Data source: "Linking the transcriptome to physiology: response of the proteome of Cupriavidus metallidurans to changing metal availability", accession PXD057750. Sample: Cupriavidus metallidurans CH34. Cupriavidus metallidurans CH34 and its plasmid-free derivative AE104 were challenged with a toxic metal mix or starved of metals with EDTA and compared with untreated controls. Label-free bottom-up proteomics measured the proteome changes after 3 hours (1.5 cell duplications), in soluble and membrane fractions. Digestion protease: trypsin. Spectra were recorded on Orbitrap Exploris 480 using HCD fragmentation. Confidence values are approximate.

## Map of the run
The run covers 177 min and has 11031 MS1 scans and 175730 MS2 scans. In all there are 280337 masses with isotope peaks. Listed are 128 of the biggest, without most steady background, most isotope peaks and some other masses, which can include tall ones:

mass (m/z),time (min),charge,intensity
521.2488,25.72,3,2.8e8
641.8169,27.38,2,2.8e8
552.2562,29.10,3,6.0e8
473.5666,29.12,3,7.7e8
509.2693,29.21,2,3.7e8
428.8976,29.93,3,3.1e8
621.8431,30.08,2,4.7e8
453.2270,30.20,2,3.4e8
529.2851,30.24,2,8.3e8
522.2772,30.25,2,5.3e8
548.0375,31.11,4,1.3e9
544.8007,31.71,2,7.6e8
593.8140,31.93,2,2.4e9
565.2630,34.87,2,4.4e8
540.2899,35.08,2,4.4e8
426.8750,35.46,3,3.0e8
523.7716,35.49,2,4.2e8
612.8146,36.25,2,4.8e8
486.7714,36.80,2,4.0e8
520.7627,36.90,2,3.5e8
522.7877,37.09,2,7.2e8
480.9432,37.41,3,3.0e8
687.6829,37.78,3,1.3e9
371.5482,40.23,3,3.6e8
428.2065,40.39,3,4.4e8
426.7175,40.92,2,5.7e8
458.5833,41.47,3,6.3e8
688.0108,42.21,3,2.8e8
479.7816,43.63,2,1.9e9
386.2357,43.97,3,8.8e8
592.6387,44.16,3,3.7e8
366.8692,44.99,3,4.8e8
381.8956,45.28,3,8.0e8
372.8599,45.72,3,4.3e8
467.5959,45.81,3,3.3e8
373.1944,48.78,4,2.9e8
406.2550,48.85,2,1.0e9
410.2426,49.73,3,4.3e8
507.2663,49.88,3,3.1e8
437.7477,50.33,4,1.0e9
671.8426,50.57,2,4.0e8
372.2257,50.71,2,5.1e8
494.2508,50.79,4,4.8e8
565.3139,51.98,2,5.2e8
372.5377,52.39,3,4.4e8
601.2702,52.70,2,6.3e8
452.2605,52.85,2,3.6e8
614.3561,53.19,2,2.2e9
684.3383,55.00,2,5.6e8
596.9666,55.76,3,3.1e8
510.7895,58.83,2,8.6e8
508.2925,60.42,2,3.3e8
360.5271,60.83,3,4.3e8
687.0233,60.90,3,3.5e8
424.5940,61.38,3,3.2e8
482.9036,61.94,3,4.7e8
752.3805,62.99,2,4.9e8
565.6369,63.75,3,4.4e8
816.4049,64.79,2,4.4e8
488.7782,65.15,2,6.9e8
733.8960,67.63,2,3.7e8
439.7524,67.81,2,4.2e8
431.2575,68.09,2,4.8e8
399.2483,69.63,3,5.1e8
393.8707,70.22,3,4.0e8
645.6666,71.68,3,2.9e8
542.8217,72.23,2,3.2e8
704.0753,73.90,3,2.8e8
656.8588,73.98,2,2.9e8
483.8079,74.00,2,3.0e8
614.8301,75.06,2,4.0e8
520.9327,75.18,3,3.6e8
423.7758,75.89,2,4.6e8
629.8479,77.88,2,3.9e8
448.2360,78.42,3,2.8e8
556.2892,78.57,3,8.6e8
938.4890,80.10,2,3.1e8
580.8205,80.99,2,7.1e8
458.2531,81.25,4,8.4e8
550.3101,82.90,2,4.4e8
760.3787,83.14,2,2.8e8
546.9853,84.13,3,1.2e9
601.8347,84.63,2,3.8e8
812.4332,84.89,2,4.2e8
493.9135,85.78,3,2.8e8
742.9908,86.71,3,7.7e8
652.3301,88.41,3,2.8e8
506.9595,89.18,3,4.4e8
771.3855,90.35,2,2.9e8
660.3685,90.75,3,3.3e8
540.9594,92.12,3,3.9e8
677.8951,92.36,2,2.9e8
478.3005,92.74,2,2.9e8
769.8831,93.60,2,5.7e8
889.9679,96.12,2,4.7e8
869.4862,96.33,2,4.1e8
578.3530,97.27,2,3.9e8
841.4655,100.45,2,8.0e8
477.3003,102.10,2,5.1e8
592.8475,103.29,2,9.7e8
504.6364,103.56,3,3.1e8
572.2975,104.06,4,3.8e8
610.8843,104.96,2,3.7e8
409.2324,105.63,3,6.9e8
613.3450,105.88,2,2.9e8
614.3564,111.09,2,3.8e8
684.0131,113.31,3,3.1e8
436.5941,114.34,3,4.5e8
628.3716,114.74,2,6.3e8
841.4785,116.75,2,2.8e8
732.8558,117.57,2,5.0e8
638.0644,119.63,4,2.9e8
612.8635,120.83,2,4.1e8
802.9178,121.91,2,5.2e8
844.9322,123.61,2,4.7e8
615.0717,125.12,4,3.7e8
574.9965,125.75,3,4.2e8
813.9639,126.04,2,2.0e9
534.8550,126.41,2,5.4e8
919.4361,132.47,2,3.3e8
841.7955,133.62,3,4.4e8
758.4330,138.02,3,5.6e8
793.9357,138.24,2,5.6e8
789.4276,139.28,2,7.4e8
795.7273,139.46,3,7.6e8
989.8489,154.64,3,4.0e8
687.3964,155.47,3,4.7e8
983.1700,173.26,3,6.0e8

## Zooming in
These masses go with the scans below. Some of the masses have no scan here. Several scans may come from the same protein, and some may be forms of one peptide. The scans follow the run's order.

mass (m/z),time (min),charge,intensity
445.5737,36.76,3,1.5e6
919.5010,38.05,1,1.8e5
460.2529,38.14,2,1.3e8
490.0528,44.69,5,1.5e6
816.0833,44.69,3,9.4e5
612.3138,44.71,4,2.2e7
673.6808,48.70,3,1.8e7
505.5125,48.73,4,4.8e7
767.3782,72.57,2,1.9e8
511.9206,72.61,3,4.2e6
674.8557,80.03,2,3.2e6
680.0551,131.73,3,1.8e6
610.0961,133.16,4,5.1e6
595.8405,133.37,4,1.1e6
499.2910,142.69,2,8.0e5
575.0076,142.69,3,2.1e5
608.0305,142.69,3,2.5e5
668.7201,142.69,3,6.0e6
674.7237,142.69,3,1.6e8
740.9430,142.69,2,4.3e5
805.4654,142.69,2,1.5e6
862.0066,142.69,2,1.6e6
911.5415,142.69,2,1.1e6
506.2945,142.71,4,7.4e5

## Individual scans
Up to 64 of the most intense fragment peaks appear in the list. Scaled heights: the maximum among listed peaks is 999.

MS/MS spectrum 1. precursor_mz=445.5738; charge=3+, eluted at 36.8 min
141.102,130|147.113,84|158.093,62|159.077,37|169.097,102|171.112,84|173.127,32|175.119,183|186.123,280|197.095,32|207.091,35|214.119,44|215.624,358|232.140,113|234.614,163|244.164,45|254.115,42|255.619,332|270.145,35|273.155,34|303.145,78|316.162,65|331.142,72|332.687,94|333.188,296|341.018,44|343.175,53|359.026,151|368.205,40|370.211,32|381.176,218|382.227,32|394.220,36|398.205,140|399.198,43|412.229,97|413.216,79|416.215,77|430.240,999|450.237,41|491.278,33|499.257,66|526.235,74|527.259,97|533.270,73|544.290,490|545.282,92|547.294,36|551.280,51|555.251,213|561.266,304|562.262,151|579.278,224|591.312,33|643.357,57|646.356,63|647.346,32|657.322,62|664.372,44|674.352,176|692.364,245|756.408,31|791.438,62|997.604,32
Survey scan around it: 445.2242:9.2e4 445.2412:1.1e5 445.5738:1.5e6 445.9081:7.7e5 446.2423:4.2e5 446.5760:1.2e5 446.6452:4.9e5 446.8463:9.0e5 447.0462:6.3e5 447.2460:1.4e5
Peak identities: 175.119 y1+ | 232.140 y2+ | 333.188 y3+ | 430.240 y4+ | 215.624 y4++ | 544.290 y5+ | 643.357 y6+ | 416.215 b3+ | 579.278 b4+ | 692.364 b5+ | 791.438 b6+ | 158.093 y1-NH3+ | 316.162 y3-NH3+ | 412.229 y4-H2O+ | 413.216 y4-NH3+ | 527.259 y5-NH3+ | 370.211 y7-NH3++ | 398.205 b3-H2O+ | 561.266 b4-H2O+ | 674.352 b5-H2O+ | 551.280 a4+ | 664.372 a5+ | 159.077 int TG | 186.123 int VN-CO | 214.119 int VN | 450.237 int TK[Carbamidomethyl]Y
Leading candidate: ETK[Carbamidomethyl]YLVNPTGR
Confidence in the match: 0.40
Close rivals: [Carbamidomethyl]-ETKYLVNPTGR - 0.30

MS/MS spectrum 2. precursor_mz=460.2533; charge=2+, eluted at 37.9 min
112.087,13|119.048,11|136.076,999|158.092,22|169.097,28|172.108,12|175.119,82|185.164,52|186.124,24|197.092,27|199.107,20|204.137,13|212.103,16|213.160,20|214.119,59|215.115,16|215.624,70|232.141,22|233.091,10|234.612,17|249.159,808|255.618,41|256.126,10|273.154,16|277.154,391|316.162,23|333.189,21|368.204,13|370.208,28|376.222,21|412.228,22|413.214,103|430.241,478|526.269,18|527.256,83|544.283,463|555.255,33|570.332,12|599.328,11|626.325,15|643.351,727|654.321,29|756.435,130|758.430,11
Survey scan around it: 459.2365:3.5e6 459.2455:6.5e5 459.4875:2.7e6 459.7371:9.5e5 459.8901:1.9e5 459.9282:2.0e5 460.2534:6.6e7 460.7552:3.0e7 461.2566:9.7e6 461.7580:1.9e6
Peak identities: 175.119 y1+ | 232.141 y2+ | 333.189 y3+ | 430.241 y4+ | 215.624 y4++ | 544.283 y5+ | 643.351 y6+ | 756.435 y7+ | 277.154 b2+ | 376.222 b3+ | 158.092 y1-NH3+ | 215.115 y2-NH3+ | 316.162 y3-NH3+ | 412.228 y4-H2O+ | 413.214 y4-NH3+ | 526.269 y5-H2O+ | 527.256 y5-NH3+ | 626.325 y6-NH3+ | 370.208 y7-NH3++ | 249.159 a2+ | 185.164 int LV-CO | 186.124 int VN-CO | 199.107 int PT | 212.103 int NP | 213.160 int LV | 214.119 int VN | 112.087 imm. R-NH3 | 136.076 imm. Y
Leading candidate: YLVNPTGR
Confidence in the match: 0.99
Close rivals: nothing close

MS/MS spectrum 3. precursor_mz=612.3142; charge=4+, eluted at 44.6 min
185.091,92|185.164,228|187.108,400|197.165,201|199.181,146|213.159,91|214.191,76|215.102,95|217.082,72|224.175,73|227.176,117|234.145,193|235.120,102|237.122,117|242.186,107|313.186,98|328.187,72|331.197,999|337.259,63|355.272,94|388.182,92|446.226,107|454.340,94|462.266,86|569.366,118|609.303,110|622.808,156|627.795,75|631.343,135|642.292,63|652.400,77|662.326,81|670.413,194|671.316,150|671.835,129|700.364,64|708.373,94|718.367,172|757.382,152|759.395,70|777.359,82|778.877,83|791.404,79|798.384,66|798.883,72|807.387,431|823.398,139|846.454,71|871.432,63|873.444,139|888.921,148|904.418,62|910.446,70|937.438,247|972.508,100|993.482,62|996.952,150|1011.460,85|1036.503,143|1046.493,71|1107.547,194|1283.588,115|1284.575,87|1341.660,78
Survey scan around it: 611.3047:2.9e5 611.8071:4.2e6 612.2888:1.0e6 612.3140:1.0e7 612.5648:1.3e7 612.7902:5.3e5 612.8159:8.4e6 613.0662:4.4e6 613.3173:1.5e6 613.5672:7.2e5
Peak identities: 234.145 y2+ | 331.197 y3+ | 446.226 y4+ | 631.343 y6+ | 718.367 y7+ | 1107.547 y12+ | 622.808 y13++ | 1341.660 y14+ | 778.877 y17++ | 807.387 y18++ | 888.921 y19++ | 996.952 y21++ | 1046.493 y22++ | 242.186 b2+ | 355.272 b3+ | 454.340 b4+ | 569.366 b5+ | 670.413 b6+ | 791.404 b17++ | 313.186 y3-H2O+ | 215.102 y4-NH3++ | 700.364 y7-H2O+ | 662.326 y14-H2O++ | 798.384 y18-H2O++ | 798.883 y18-NH3++ | 224.175 b2-H2O+ | 337.259 b3-H2O+ | 652.400 b6-H2O+ | 214.191 a2+ | 185.091 int SP | 185.164 int IV-CO | 199.181 int II-CO | 213.159 int IV | 217.082 int DT | 227.176 int II | 235.120 int PH | 328.187 int IVD | 388.182 int SGKD
Leading candidate: KIIVDTYGGASPHGGGAFSGKDPSK
Confidence in the match: 0.99
Close rivals: nothing close

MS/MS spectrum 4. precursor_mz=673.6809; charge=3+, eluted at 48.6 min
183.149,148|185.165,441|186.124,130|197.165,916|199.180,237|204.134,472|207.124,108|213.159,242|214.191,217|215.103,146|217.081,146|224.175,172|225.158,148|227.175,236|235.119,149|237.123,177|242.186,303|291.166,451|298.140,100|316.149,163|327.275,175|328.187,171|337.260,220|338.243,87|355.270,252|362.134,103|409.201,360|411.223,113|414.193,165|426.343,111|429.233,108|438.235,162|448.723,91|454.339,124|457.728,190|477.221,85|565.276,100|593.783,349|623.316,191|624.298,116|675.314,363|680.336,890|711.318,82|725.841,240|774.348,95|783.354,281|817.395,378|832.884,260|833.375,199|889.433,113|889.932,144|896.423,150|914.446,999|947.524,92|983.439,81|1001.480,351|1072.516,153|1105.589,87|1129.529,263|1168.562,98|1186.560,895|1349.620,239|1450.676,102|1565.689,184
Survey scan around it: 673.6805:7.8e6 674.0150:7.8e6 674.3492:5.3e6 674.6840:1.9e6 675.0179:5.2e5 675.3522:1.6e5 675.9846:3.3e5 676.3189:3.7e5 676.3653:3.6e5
Compared with scan 3, this peptide measures about 427.21 Da lighter. Recurring here: that scan's b2+, b3+ and b4+. Shifted by that mass, divided by the ion's charge: scan 3's y6+ to 204.134 (y2+ here), y7+ to 291.166 (y3+ here), y12+ to 680.336 (y8+ here), y13++ to 409.201 (y9++ here), y14+ to 914.446 (y10+ here).
Peak identities: 204.134 y2+ | 291.166 y3+ | 438.235 y4+ | 623.316 y7+ | 680.336 y8+ | 817.395 y9+ | 409.201 y9++ | 914.446 y10+ | 457.728 y10++ | 1001.480 y11+ | 1072.516 y12+ | 1129.529 y13+ | 565.276 y13++ | 1186.560 y14+ | 593.783 y14++ | 1349.620 y15+ | 675.314 y15++ | 1450.676 y16+ | 725.841 y16++ | 1565.689 y17+ | 783.354 y17++ | 832.884 y18++ | 889.433 y19++ | 242.186 b2+ | 355.270 b3+ | 454.339 b4+ | 947.524 b9+ | 1105.589 b11+ | 186.124 y2-H2O+ | 448.723 y10-H2O++ | 774.348 y17-H2O++ | 224.175 b2-H2O+ | 225.158 b2-NH3+ | 337.260 b3-H2O+ | 338.243 b3-NH3+ | 214.191 a2+ | 327.275 a3+ | 426.343 a4+ | 185.165 int IV-CO | 199.180 int II-CO | 207.124 int PH-CO | 213.159 int IV | 215.103 int VD | 217.081 int DT | 227.175 int II | 235.119 int PH | 298.140 int VDT-H2O | 316.149 int VDT | 328.187 int IVD | 429.233 int IVDT | 477.221 int PHGGGA | 889.932 y19++ iso1
Leading candidate: KIIVDTYGGASPHGGGAFSGK
Confidence in the match: 0.99
Close rivals: nothing close

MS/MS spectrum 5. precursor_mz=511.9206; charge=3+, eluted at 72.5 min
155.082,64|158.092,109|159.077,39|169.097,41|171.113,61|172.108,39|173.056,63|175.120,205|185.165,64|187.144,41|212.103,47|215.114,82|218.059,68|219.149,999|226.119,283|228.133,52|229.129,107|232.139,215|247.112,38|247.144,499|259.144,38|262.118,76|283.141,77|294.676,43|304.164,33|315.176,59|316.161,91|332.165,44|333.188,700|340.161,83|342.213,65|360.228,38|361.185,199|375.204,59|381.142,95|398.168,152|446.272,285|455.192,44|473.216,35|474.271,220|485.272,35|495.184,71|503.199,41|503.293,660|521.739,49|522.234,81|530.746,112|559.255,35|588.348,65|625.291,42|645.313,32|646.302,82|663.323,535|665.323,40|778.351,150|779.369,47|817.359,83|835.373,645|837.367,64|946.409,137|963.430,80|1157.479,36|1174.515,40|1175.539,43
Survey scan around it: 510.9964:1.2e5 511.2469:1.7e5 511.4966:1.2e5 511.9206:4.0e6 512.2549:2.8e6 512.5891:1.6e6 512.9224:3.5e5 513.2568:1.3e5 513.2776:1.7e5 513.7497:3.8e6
Peak identities: 175.120 y1+ | 232.139 y2+ | 333.188 y3+ | 446.272 y4+ | 503.293 y5+ | 663.323 y6+ | 332.165 y6++ | 778.351 y7+ | 835.373 y8+ | 963.430 y9+ | 530.746 y10++ | 559.255 y11++ | 247.144 b2+ | 360.228 b3+ | 474.271 b5+ | 158.092 y1-NH3+ | 215.114 y2-NH3+ | 315.176 y3-H2O+ | 316.161 y3-NH3+ | 645.313 y6-H2O+ | 646.302 y6-NH3+ | 817.359 y8-H2O+ | 946.409 y9-NH3+ | 473.216 y9-H2O++ | 521.739 y10-H2O++ | 522.234 y10-NH3++ | 342.213 b3-H2O+ | 219.149 a2+ | 155.082 int GP | 159.077 int TG | 171.113 int IG | 173.056 int GD | 212.103 int GGP | 218.059 int C[Carbamidomethyl]G | 226.119 int PQ | 228.133 int IGG | 283.141 int GPQ | 340.161 int GGPQ | 398.168 int PQGD
Leading candidate: FVIGGPQGDC[Carbamidomethyl]GLTGR
Confidence in the match: 0.99
Close rivals: nothing close

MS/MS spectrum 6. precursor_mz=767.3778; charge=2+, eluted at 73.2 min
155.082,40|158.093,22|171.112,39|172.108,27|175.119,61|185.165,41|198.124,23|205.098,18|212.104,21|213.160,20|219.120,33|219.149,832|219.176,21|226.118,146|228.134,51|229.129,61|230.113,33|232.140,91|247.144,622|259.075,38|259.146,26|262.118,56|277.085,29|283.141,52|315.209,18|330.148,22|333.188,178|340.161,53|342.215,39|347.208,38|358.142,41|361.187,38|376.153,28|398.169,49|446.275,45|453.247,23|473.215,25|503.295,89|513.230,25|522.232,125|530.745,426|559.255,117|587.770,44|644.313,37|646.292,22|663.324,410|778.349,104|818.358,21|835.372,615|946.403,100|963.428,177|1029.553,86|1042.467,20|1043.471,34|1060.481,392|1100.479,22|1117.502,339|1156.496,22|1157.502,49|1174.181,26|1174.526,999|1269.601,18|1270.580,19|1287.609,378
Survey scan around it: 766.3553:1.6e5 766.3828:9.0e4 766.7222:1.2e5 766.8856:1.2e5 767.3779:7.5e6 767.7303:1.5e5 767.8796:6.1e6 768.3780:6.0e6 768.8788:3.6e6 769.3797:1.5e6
The same neutral mass as scan 5, in a different charge state. Shared peaks include that scan's y4+, y5+, y6+, y7+, y8+, y9+, y10++ and y11++.
Peak identities: 175.119 y1+ | 232.140 y2+ | 333.188 y3+ | 446.275 y4+ | 503.295 y5+ | 663.324 y6+ | 778.349 y7+ | 835.372 y8+ | 963.428 y9+ | 1060.481 y10+ | 530.745 y10++ | 1117.502 y11+ | 559.255 y11++ | 1174.526 y12+ | 587.770 y12++ | 1287.609 y13+ | 644.313 y13++ | 247.144 b2+ | 158.093 y1-NH3+ | 646.292 y6-NH3+ | 946.403 y9-NH3+ | 473.215 y9-H2O++ | 1042.467 y10-H2O+ | 522.232 y10-NH3++ | 1100.479 y11-NH3+ | 1157.502 y12-NH3+ | 1269.601 y13-H2O+ | 1270.580 y13-NH3+ | 342.215 b3-H2O+ | 219.149 a2+ | 155.082 int GP | 171.112 int IG | 185.165 int VI-CO | 198.124 int PQ-CO | 212.104 int GGP | 213.160 int VI | 226.118 int PQ | 228.134 int IGG | 283.141 int GPQ | 340.161 int GGPQ | 398.169 int PQGD
Leading candidate: FVIGGPQGDC[Carbamidomethyl]GLTGR
Confidence in the match: 0.99
Close rivals: nothing close

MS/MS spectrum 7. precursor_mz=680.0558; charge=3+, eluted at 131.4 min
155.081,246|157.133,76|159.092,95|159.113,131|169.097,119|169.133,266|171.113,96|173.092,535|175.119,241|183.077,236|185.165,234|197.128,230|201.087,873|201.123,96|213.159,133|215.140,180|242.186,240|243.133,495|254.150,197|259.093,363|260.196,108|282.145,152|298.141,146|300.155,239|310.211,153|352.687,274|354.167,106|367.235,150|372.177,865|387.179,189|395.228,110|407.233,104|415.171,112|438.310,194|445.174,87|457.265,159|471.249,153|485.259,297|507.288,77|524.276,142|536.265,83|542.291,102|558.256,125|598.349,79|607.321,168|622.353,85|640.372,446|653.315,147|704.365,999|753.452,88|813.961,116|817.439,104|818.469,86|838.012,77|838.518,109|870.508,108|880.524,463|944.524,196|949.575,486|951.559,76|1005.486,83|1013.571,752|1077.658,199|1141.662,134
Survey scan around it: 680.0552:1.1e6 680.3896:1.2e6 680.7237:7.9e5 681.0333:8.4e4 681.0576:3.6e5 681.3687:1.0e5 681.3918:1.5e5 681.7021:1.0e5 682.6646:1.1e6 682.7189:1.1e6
Peak identities: 260.196 y2+ | 407.233 y3+ | 704.365 y6+ | 352.687 y6++ | 817.439 y7+ | 1013.571 y9+ | 507.288 y9++ | 1141.662 y10+ | 201.087 b2+ | 300.155 b3+ | 242.186 y2-H2O+ | 753.452 y7-CH4SO+ | 949.575 y9-CH4SO+ | 183.077 b2-H2O+ | 282.145 b3-H2O+ | 395.228 b4-H2O+ | 524.276 b5-H2O+ | 653.315 b6-H2O+ | 173.092 a2+ | 298.141 int PAE | 310.211 int PVL | 354.167 int IEE-H2O | 372.177 int IEE | 438.310 int IKPV | 445.174 int PAEM[Oxidation] | 485.259 int IEEI | 558.256 int PAEM[Oxidation]L
Leading candidate: EAVIEEIIKPVLPAEM[Oxidation]LK
Confidence in the match: 0.99
Close rivals: nothing close

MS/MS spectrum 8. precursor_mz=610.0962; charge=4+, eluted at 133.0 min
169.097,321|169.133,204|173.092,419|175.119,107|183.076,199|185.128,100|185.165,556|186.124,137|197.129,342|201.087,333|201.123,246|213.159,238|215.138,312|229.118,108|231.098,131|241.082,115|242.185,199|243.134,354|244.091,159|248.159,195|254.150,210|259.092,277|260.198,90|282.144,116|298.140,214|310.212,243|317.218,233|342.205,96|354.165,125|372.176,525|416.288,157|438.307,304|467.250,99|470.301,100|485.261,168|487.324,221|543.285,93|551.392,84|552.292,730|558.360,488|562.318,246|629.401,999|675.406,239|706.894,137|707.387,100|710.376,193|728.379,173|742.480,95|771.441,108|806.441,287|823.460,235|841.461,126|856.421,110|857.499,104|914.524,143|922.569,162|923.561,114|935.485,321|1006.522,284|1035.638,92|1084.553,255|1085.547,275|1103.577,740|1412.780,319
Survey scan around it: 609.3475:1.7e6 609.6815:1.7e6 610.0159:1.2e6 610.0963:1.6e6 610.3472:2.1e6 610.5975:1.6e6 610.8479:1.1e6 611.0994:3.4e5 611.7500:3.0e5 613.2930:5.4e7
Peak identities: 248.159 y2+ | 562.318 y4+ | 675.406 y5+ | 806.441 y6+ | 935.485 y7+ | 1006.522 y8+ | 1103.577 y9+ | 552.292 y9++ | 1412.780 y12+ | 706.894 y12++ | 201.087 b2+ | 543.285 y9-H2O++ | 183.076 b2-H2O+ | 282.144 b3-H2O+ | 173.092 a2+ | 298.140 int PAE | 310.212 int PVL | 342.205 int VIE | 354.165 int IEE-H2O | 372.176 int IEE | 438.307 int IKPV | 485.261 int IEEI
Leading candidate: EAVIEEIIKPVLPAEMLK[Carbamidomethyl]ETK
Confidence in the match: 0.35
Close rivals: nothing close

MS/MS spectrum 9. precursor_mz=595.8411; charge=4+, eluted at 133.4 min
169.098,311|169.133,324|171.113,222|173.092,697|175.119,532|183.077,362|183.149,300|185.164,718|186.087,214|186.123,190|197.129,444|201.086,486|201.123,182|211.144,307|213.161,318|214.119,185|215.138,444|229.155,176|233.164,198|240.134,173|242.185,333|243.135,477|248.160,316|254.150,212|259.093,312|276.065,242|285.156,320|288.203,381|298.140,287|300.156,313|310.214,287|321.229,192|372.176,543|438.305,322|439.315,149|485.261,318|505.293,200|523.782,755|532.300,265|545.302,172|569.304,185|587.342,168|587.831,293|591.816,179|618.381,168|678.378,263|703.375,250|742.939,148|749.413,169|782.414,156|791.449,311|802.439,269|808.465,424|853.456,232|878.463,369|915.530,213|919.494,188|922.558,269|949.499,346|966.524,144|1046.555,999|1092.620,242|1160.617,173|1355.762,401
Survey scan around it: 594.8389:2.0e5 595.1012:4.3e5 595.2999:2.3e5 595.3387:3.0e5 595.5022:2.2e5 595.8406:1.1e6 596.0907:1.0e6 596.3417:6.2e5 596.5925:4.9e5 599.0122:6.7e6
Relative to scan 7, this peptide measures about 342.19 Da heavier. Recurring here: that scan's b2+ and b3+. Shifted by that mass, divided by the ion's charge: that scan's y3+ to 749.413 (y6+ here), y6+ to 1046.555 (y9+ here), y6++ to 523.782 (y9++ here), y9+ to 1355.762 (y12+ here), y9++ to 678.378 (y12++ here).
Peak identities: 248.160 y2+ | 505.293 y4+ | 618.381 y5+ | 749.413 y6+ | 878.463 y7+ | 949.499 y8+ | 1046.555 y9+ | 523.782 y9++ | 1355.762 y12+ | 678.378 y12++ | 201.086 b2+ | 300.156 b3+ | 183.077 b2-H2O+ | 742.939 b14-H2O++ | 173.092 a2+ | 298.140 int PAE | 310.214 int PVL | 372.176 int IEE | 438.305 int IKPV | 485.261 int IEEI
Leading candidate: EAVIEEIIKPVLPAEMLKETK
Confidence in the match: 0.99
Close rivals: nothing close

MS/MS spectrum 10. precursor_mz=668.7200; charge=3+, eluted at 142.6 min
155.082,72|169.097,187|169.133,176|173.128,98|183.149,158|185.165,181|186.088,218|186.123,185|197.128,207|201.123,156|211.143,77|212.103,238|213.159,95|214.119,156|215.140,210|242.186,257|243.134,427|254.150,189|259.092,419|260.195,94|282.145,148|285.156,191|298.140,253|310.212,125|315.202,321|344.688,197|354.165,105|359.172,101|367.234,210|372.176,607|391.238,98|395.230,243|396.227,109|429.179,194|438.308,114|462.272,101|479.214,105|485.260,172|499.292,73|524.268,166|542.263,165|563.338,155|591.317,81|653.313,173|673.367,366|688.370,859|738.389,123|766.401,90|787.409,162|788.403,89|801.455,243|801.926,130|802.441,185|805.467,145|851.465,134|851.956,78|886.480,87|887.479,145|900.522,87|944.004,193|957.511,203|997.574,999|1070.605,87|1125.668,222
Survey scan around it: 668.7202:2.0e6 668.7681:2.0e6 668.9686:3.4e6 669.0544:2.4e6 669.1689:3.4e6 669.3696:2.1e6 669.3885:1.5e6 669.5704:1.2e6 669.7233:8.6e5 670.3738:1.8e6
Peak identities: 260.195 y2+ | 391.238 y3+ | 591.317 y5+ | 688.370 y6+ | 344.688 y6++ | 801.455 y7+ | 900.522 y8+ | 997.574 y9+ | 499.292 y9++ | 1125.668 y10+ | 563.338 y10++ | 805.467 y14++ | 282.145 b3+ | 395.230 b4+ | 524.268 b5+ | 653.313 b6+ | 766.401 b7+ | 242.186 y2-H2O+ | 155.082 a2+ | 254.150 a3+ | 367.234 a4+ | 298.140 int PAE | 310.212 int PVL | 354.165 int IEE-H2O | 372.176 int IEE | 429.179 int PAEM | 438.308 int IKPV | 485.260 int IEEI | 542.263 int PAEML
Leading candidate: [Glu->pyro-Glu]-EAVIEEIIKPVLPAEMLK
Confidence in the match: 0.75
Close rivals: nothing close

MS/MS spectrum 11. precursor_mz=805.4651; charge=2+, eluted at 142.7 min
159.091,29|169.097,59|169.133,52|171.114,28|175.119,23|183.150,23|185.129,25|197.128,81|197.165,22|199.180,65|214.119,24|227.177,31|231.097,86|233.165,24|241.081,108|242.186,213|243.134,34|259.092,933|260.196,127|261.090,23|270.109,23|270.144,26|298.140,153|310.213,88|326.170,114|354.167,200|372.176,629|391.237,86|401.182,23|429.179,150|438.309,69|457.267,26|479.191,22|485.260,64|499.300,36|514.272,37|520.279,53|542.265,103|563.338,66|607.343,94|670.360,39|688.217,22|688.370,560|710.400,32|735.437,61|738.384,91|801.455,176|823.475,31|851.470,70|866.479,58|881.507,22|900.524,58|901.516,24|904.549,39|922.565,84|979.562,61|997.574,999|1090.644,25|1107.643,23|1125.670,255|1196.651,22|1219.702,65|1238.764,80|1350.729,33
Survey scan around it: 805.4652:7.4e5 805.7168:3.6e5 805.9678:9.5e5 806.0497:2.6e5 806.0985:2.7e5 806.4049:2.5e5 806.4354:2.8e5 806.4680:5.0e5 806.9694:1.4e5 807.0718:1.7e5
Peak identities: 260.196 y2+ | 391.237 y3+ | 520.279 y4+ | 688.370 y6+ | 801.455 y7+ | 900.524 y8+ | 997.574 y9+ | 1125.670 y10+ | 563.338 y10++ | 1238.764 y11+ | 259.092 b2+ | 372.176 b3+ | 485.260 b4+ | 922.565 b8+ | 1090.644 b10+ | 1219.702 b11+ | 1350.729 b12+ | 242.186 y2-H2O+ | 670.360 y6-H2O+ | 979.562 y9-H2O+ | 241.081 b2-H2O+ | 354.167 b3-H2O+ | 904.549 b8-H2O+ | 231.097 a2+ | 457.267 a4+ | 169.097 int PA | 169.133 int PV-CO | 197.128 int PV | 199.180 int II-CO | 227.177 int II | 243.134 int EI | 261.090 int EM | 298.140 int PAE | 310.213 int PVL | 429.179 int PAEM | 438.309 int IKPV | 542.265 int PAEML | 607.343 int PVLPAE
Leading candidate: EEIIKPVLPAEMLK
Confidence in the match: 0.99
Close rivals: nothing close

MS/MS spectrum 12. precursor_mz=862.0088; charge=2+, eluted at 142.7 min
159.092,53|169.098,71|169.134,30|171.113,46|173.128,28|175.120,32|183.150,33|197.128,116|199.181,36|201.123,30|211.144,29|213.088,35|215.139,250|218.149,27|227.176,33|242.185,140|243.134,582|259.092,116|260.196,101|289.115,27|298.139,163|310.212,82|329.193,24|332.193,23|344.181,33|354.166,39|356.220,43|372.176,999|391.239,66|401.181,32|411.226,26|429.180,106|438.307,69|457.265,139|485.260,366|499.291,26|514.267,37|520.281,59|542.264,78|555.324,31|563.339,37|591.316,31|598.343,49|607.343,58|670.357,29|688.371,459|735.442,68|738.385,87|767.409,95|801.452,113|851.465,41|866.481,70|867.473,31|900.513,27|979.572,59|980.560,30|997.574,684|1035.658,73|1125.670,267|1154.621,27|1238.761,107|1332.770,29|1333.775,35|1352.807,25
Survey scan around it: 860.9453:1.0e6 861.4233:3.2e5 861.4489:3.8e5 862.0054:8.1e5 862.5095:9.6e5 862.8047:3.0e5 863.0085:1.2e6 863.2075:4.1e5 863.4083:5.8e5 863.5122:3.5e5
Relative to scan 11, this peptide measures about 113.09 Da heavier. The two peak together, so the shorter may have broken off the longer in the ion source. Recurring here: that scan's y4+, y6+, y7+, y8+, y9+, y10+, y10++ and y11+. Shifted by that mass: scan 11's b2+ to 372.176 (b3+ here), b3+ to 485.260 (b4+ here), b4+ to 598.343 (b5+ here), b11+ to 1332.770 (b12+ here).
Peak identities: 260.196 y2+ | 391.239 y3+ | 520.281 y4+ | 591.316 y5+ | 688.371 y6+ | 801.452 y7+ | 900.513 y8+ | 997.574 y9+ | 499.291 y9++ | 1125.670 y10+ | 563.339 y10++ | 1238.761 y11+ | 243.134 b2+ | 372.176 b3+ | 485.260 b4+ | 598.343 b5+ | 1332.770 b12+ | 242.185 y2-H2O+ | 670.357 y6-H2O+ | 979.572 y9-H2O+ | 980.560 y9-NH3+ | 354.166 b3-H2O+ | 215.139 a2+ | 344.181 a3+ | 457.265 a4+ | 169.098 int PA | 169.134 int PV-CO | 183.150 int LP-CO | 197.128 int PV | 199.181 int II-CO | 211.144 int LP | 227.176 int II | 259.092 int EE | 298.139 int PAE | 310.212 int PVL | 356.220 int EII | 411.226 int LPAE | 429.180 int PAEM | 438.307 int IKPV | 542.264 int PAEML | 607.343 int PVLPAE | 1333.775 b12+ iso1
Leading candidate: IEEIIKPVLPAEMLK
Confidence in the match: 0.99
Close rivals: nothing close

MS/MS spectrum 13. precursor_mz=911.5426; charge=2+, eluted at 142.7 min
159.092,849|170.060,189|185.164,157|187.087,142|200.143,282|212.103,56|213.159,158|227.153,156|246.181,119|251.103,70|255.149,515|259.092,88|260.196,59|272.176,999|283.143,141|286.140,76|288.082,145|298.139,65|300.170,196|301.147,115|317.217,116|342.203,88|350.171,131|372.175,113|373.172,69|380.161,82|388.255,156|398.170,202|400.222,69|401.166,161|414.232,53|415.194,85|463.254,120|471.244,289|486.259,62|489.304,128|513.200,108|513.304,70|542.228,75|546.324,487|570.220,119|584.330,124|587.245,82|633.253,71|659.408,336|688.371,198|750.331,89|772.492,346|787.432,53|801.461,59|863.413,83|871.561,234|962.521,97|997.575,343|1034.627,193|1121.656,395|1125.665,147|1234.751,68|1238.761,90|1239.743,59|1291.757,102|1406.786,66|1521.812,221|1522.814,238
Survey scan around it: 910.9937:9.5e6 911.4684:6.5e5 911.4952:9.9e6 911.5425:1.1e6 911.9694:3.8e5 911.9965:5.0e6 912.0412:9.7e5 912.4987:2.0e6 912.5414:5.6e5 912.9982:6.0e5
Relative to scan 12, the neutral mass is about 99.07 Da heavier. The two peak together, so the shorter may have broken off the longer in the ion source. The peaks in common include that scan's y2+, y6+, y7+, y9+, y10+ and y11+. Shifted by that mass: that scan's b2+ to 342.203 (b3+ here), b3+ to 471.244 (b4+ here), b4+ to 584.330 (b5+ here).
Peak identities: 260.196 y2+ | 688.371 y6+ | 801.461 y7+ | 997.575 y9+ | 1125.665 y10+ | 1238.761 y11+ | 213.159 b2+ | 342.203 b3+ | 471.244 b4+ | 584.330 b5+ | 185.164 a2+
Leading candidate: VIEEIIKPVLPAEMLK
Confidence in the match: 0.99
Close rivals: nothing close

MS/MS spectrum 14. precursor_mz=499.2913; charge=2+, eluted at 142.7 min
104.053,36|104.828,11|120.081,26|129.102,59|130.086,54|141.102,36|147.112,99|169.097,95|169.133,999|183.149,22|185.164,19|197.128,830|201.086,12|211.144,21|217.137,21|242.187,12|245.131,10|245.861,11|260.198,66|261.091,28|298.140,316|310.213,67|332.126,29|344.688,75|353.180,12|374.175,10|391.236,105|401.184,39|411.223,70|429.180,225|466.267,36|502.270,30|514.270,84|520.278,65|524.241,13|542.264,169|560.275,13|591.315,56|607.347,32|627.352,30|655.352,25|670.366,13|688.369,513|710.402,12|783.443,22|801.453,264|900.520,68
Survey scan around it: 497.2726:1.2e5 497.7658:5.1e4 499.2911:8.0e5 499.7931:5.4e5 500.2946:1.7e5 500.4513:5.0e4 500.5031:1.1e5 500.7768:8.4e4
Compared with scan 11, the neutral mass is about 612.35 Da lighter. Shared peaks include that scan's y2+, y3+, y4+, y6+, y7+ and y8+. Shifted by that mass: scan 11's b8+ to 310.213 (b3+ here), b11+ to 607.347 (b6+ here).
Peak identities: 147.112 y1+ | 260.198 y2+ | 391.236 y3+ | 520.278 y4+ | 591.315 y5+ | 688.369 y6+ | 344.688 y6++ | 801.453 y7+ | 900.520 y8+ | 197.128 b2+ | 310.213 b3+ | 607.347 b6+ | 129.102 y1-H2O+ | 130.086 y1-NH3+ | 242.187 y2-H2O+ | 502.270 y4-H2O+ | 783.443 y7-H2O+ | 169.133 a2+ | 141.102 int PA-CO | 169.097 int PA | 183.149 int LP-CO | 201.086 int AE | 211.144 int LP | 217.137 int ML-CO | 245.131 int ML | 261.091 int EM | 298.140 int PAE | 332.126 int AEM | 374.175 int EML | 411.223 int LPAE | 429.180 int PAEM | 542.264 int PAEML | 104.053 imm. M
Leading candidate: PVLPAEMLK
Confidence in the match: 0.99
Close rivals: nothing close

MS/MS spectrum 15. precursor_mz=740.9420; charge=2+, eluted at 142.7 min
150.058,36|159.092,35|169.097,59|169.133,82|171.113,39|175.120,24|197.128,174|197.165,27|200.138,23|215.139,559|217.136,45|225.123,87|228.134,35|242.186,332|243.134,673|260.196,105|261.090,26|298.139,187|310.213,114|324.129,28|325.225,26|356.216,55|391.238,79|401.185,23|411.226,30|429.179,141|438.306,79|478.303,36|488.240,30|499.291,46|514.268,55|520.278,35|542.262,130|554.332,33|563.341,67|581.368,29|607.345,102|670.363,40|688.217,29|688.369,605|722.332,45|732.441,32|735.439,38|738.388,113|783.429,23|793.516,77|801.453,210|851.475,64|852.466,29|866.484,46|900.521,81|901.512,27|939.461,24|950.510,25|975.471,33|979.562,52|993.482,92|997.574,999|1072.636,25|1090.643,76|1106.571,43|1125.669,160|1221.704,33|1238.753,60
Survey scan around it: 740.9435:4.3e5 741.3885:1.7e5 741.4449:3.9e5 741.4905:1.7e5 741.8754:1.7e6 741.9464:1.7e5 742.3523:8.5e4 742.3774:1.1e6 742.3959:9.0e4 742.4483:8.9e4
Against scan 11, the neutral mass is about 129.05 Da lighter. The two peak together, so the shorter may have broken off the longer in the ion source. The peaks in common include that scan's y4+, y6+, y7+, y8+, y9+, y10+, y10++ and y11+. Shifted by that mass: scan 11's b3+ to 243.134 (b2+ here), b4+ to 356.216 (b3+ here), b8+ to 793.516 (b7+ here), b11+ to 1090.643 (b10+ here).
Peak identities: 260.196 y2+ | 391.238 y3+ | 520.278 y4+ | 688.369 y6+ | 801.453 y7+ | 900.521 y8+ | 997.574 y9+ | 499.291 y9++ | 1125.669 y10+ | 563.341 y10++ | 1238.753 y11+ | 243.134 b2+ | 356.216 b3+ | 581.368 b5+ | 793.516 b7+ | 1090.643 b10+ | 242.186 y2-H2O+ | 670.363 y6-H2O+ | 979.562 y9-H2O+ | 554.332 y10-H2O++ | 225.123 b2-H2O+ | 1072.636 b10-H2O+ | 215.139 a2+ | 169.097 int PA | 169.133 int PV-CO | 197.128 int PV | 261.090 int EM | 298.139 int PAE | 310.213 int PVL | 325.225 int KPV | 411.226 int LPAE | 429.179 int PAEM | 438.306 int IKPV | 478.303 int PVLPA | 542.262 int PAEML | 607.345 int PVLPAE
Leading candidate: EIIKPVLPAEMLK
Confidence in the match: 0.99
Close rivals: nothing close

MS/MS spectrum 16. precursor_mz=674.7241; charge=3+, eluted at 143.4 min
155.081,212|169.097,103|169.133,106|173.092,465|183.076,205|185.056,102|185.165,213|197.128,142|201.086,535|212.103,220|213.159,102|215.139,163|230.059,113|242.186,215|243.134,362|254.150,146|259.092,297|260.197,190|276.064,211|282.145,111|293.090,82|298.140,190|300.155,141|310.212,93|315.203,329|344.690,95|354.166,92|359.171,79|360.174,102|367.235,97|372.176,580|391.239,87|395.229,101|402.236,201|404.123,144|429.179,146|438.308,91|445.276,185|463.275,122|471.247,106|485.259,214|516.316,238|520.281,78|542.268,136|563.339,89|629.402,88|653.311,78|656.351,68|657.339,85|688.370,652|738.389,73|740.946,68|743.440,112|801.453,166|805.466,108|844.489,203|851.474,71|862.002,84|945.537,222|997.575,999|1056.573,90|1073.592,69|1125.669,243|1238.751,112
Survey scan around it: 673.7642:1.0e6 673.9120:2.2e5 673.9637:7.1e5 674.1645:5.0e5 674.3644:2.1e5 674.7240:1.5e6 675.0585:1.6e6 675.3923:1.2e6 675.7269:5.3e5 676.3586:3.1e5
Against scan 7, this peptide measures about 16.00 Da lighter. Recurring here: that scan's b2+, b3+ and y2+. Moved by the same mass, divided by the ion's charge: scan 7's y3+ to 391.239, y6+ to 688.370, y6++ to 344.690, y7+ to 801.453, y9+ to 997.575.
Peak identities: 260.197 y2+ | 391.239 y3+ | 520.281 y4+ | 688.370 y6+ | 344.690 y6++ | 801.453 y7+ | 997.575 y9+ | 1125.669 y10+ | 563.339 y10++ | 1238.751 y11+ | 740.946 y13++ | 805.466 y14++ | 862.002 y15++ | 201.086 b2+ | 300.155 b3+ | 242.186 y2-H2O+ | 183.076 b2-H2O+ | 282.145 b3-H2O+ | 395.229 b4-H2O+ | 653.311 b6-H2O+ | 743.440 b14-NH3++ | 173.092 a2+ | 169.097 int PA | 169.133 int PV-CO | 185.165 int VI-CO | 197.128 int PV | 213.159 int VI | 215.139 int IE-CO | 243.134 int IE | 259.092 int EE | 298.140 int PAE | 310.212 int PVL | 354.166 int IEE-H2O | 372.176 int IEE | 429.179 int PAEM | 438.308 int IKPV | 471.247 int VIEE | 485.259 int IEEI | 542.268 int PAEML
Leading candidate: EAVIEEIIKPVLPAEMLK
Confidence in the match: 0.99
Close rivals: nothing close

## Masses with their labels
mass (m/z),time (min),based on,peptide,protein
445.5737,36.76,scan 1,ETK[Carbamidomethyl]YLVNPTGR (only a guess),"metK, if the peptide is right"
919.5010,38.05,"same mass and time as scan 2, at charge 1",YLVNPTGR,metK
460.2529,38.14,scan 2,YLVNPTGR,metK
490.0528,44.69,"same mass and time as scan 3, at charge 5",KIIVDTYGGASPHGGGAFSGKDPSK,metK
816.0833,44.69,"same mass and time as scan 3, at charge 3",KIIVDTYGGASPHGGGAFSGKDPSK,metK
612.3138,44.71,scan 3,KIIVDTYGGASPHGGGAFSGKDPSK,metK
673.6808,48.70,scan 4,KIIVDTYGGASPHGGGAFSGK,metK
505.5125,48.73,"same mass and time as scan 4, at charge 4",KIIVDTYGGASPHGGGAFSGK,metK
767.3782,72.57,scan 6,FVIGGPQGDC[Carbamidomethyl]GLTGR,metK
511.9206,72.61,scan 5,FVIGGPQGDC[Carbamidomethyl]GLTGR,metK
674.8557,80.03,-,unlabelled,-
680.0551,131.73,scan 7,EAVIEEIIKPVLPAEM[Oxidation]LK,metK
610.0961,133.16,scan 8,EAVIEEIIKPVLPAEMLK[Carbamidomethyl]ETK (only a guess),"metK, if the peptide is right"
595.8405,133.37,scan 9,EAVIEEIIKPVLPAEMLKETK,metK
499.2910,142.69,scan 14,PVLPAEMLK,metK
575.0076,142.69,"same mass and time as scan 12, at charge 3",IEEIIKPVLPAEMLK,metK
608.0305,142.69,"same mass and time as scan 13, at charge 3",VIEEIIKPVLPAEMLK,metK
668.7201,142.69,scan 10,[Glu->pyro-Glu]-EAVIEEIIKPVLPAEMLK (uncertain),"metK, if the peptide is right"
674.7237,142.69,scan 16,EAVIEEIIKPVLPAEMLK,metK
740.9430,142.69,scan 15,EIIKPVLPAEMLK,metK
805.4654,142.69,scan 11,EEIIKPVLPAEMLK,metK
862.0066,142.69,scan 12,IEEIIKPVLPAEMLK,metK
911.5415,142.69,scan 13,VIEEIIKPVLPAEMLK,metK
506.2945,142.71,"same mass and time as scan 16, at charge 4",EAVIEEIIKPVLPAEMLK,metK

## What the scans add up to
- Scans 2, 3, 4, 5, 6, 7, 9, 11, 12, 13, 14, 15 and 16: 11 peptides of S-adenosylmethionine synthase (metK, Q1LS34). These scans cover residues 204-272 of its 387 residues. Scans 1, 8 and 10 may belong here too.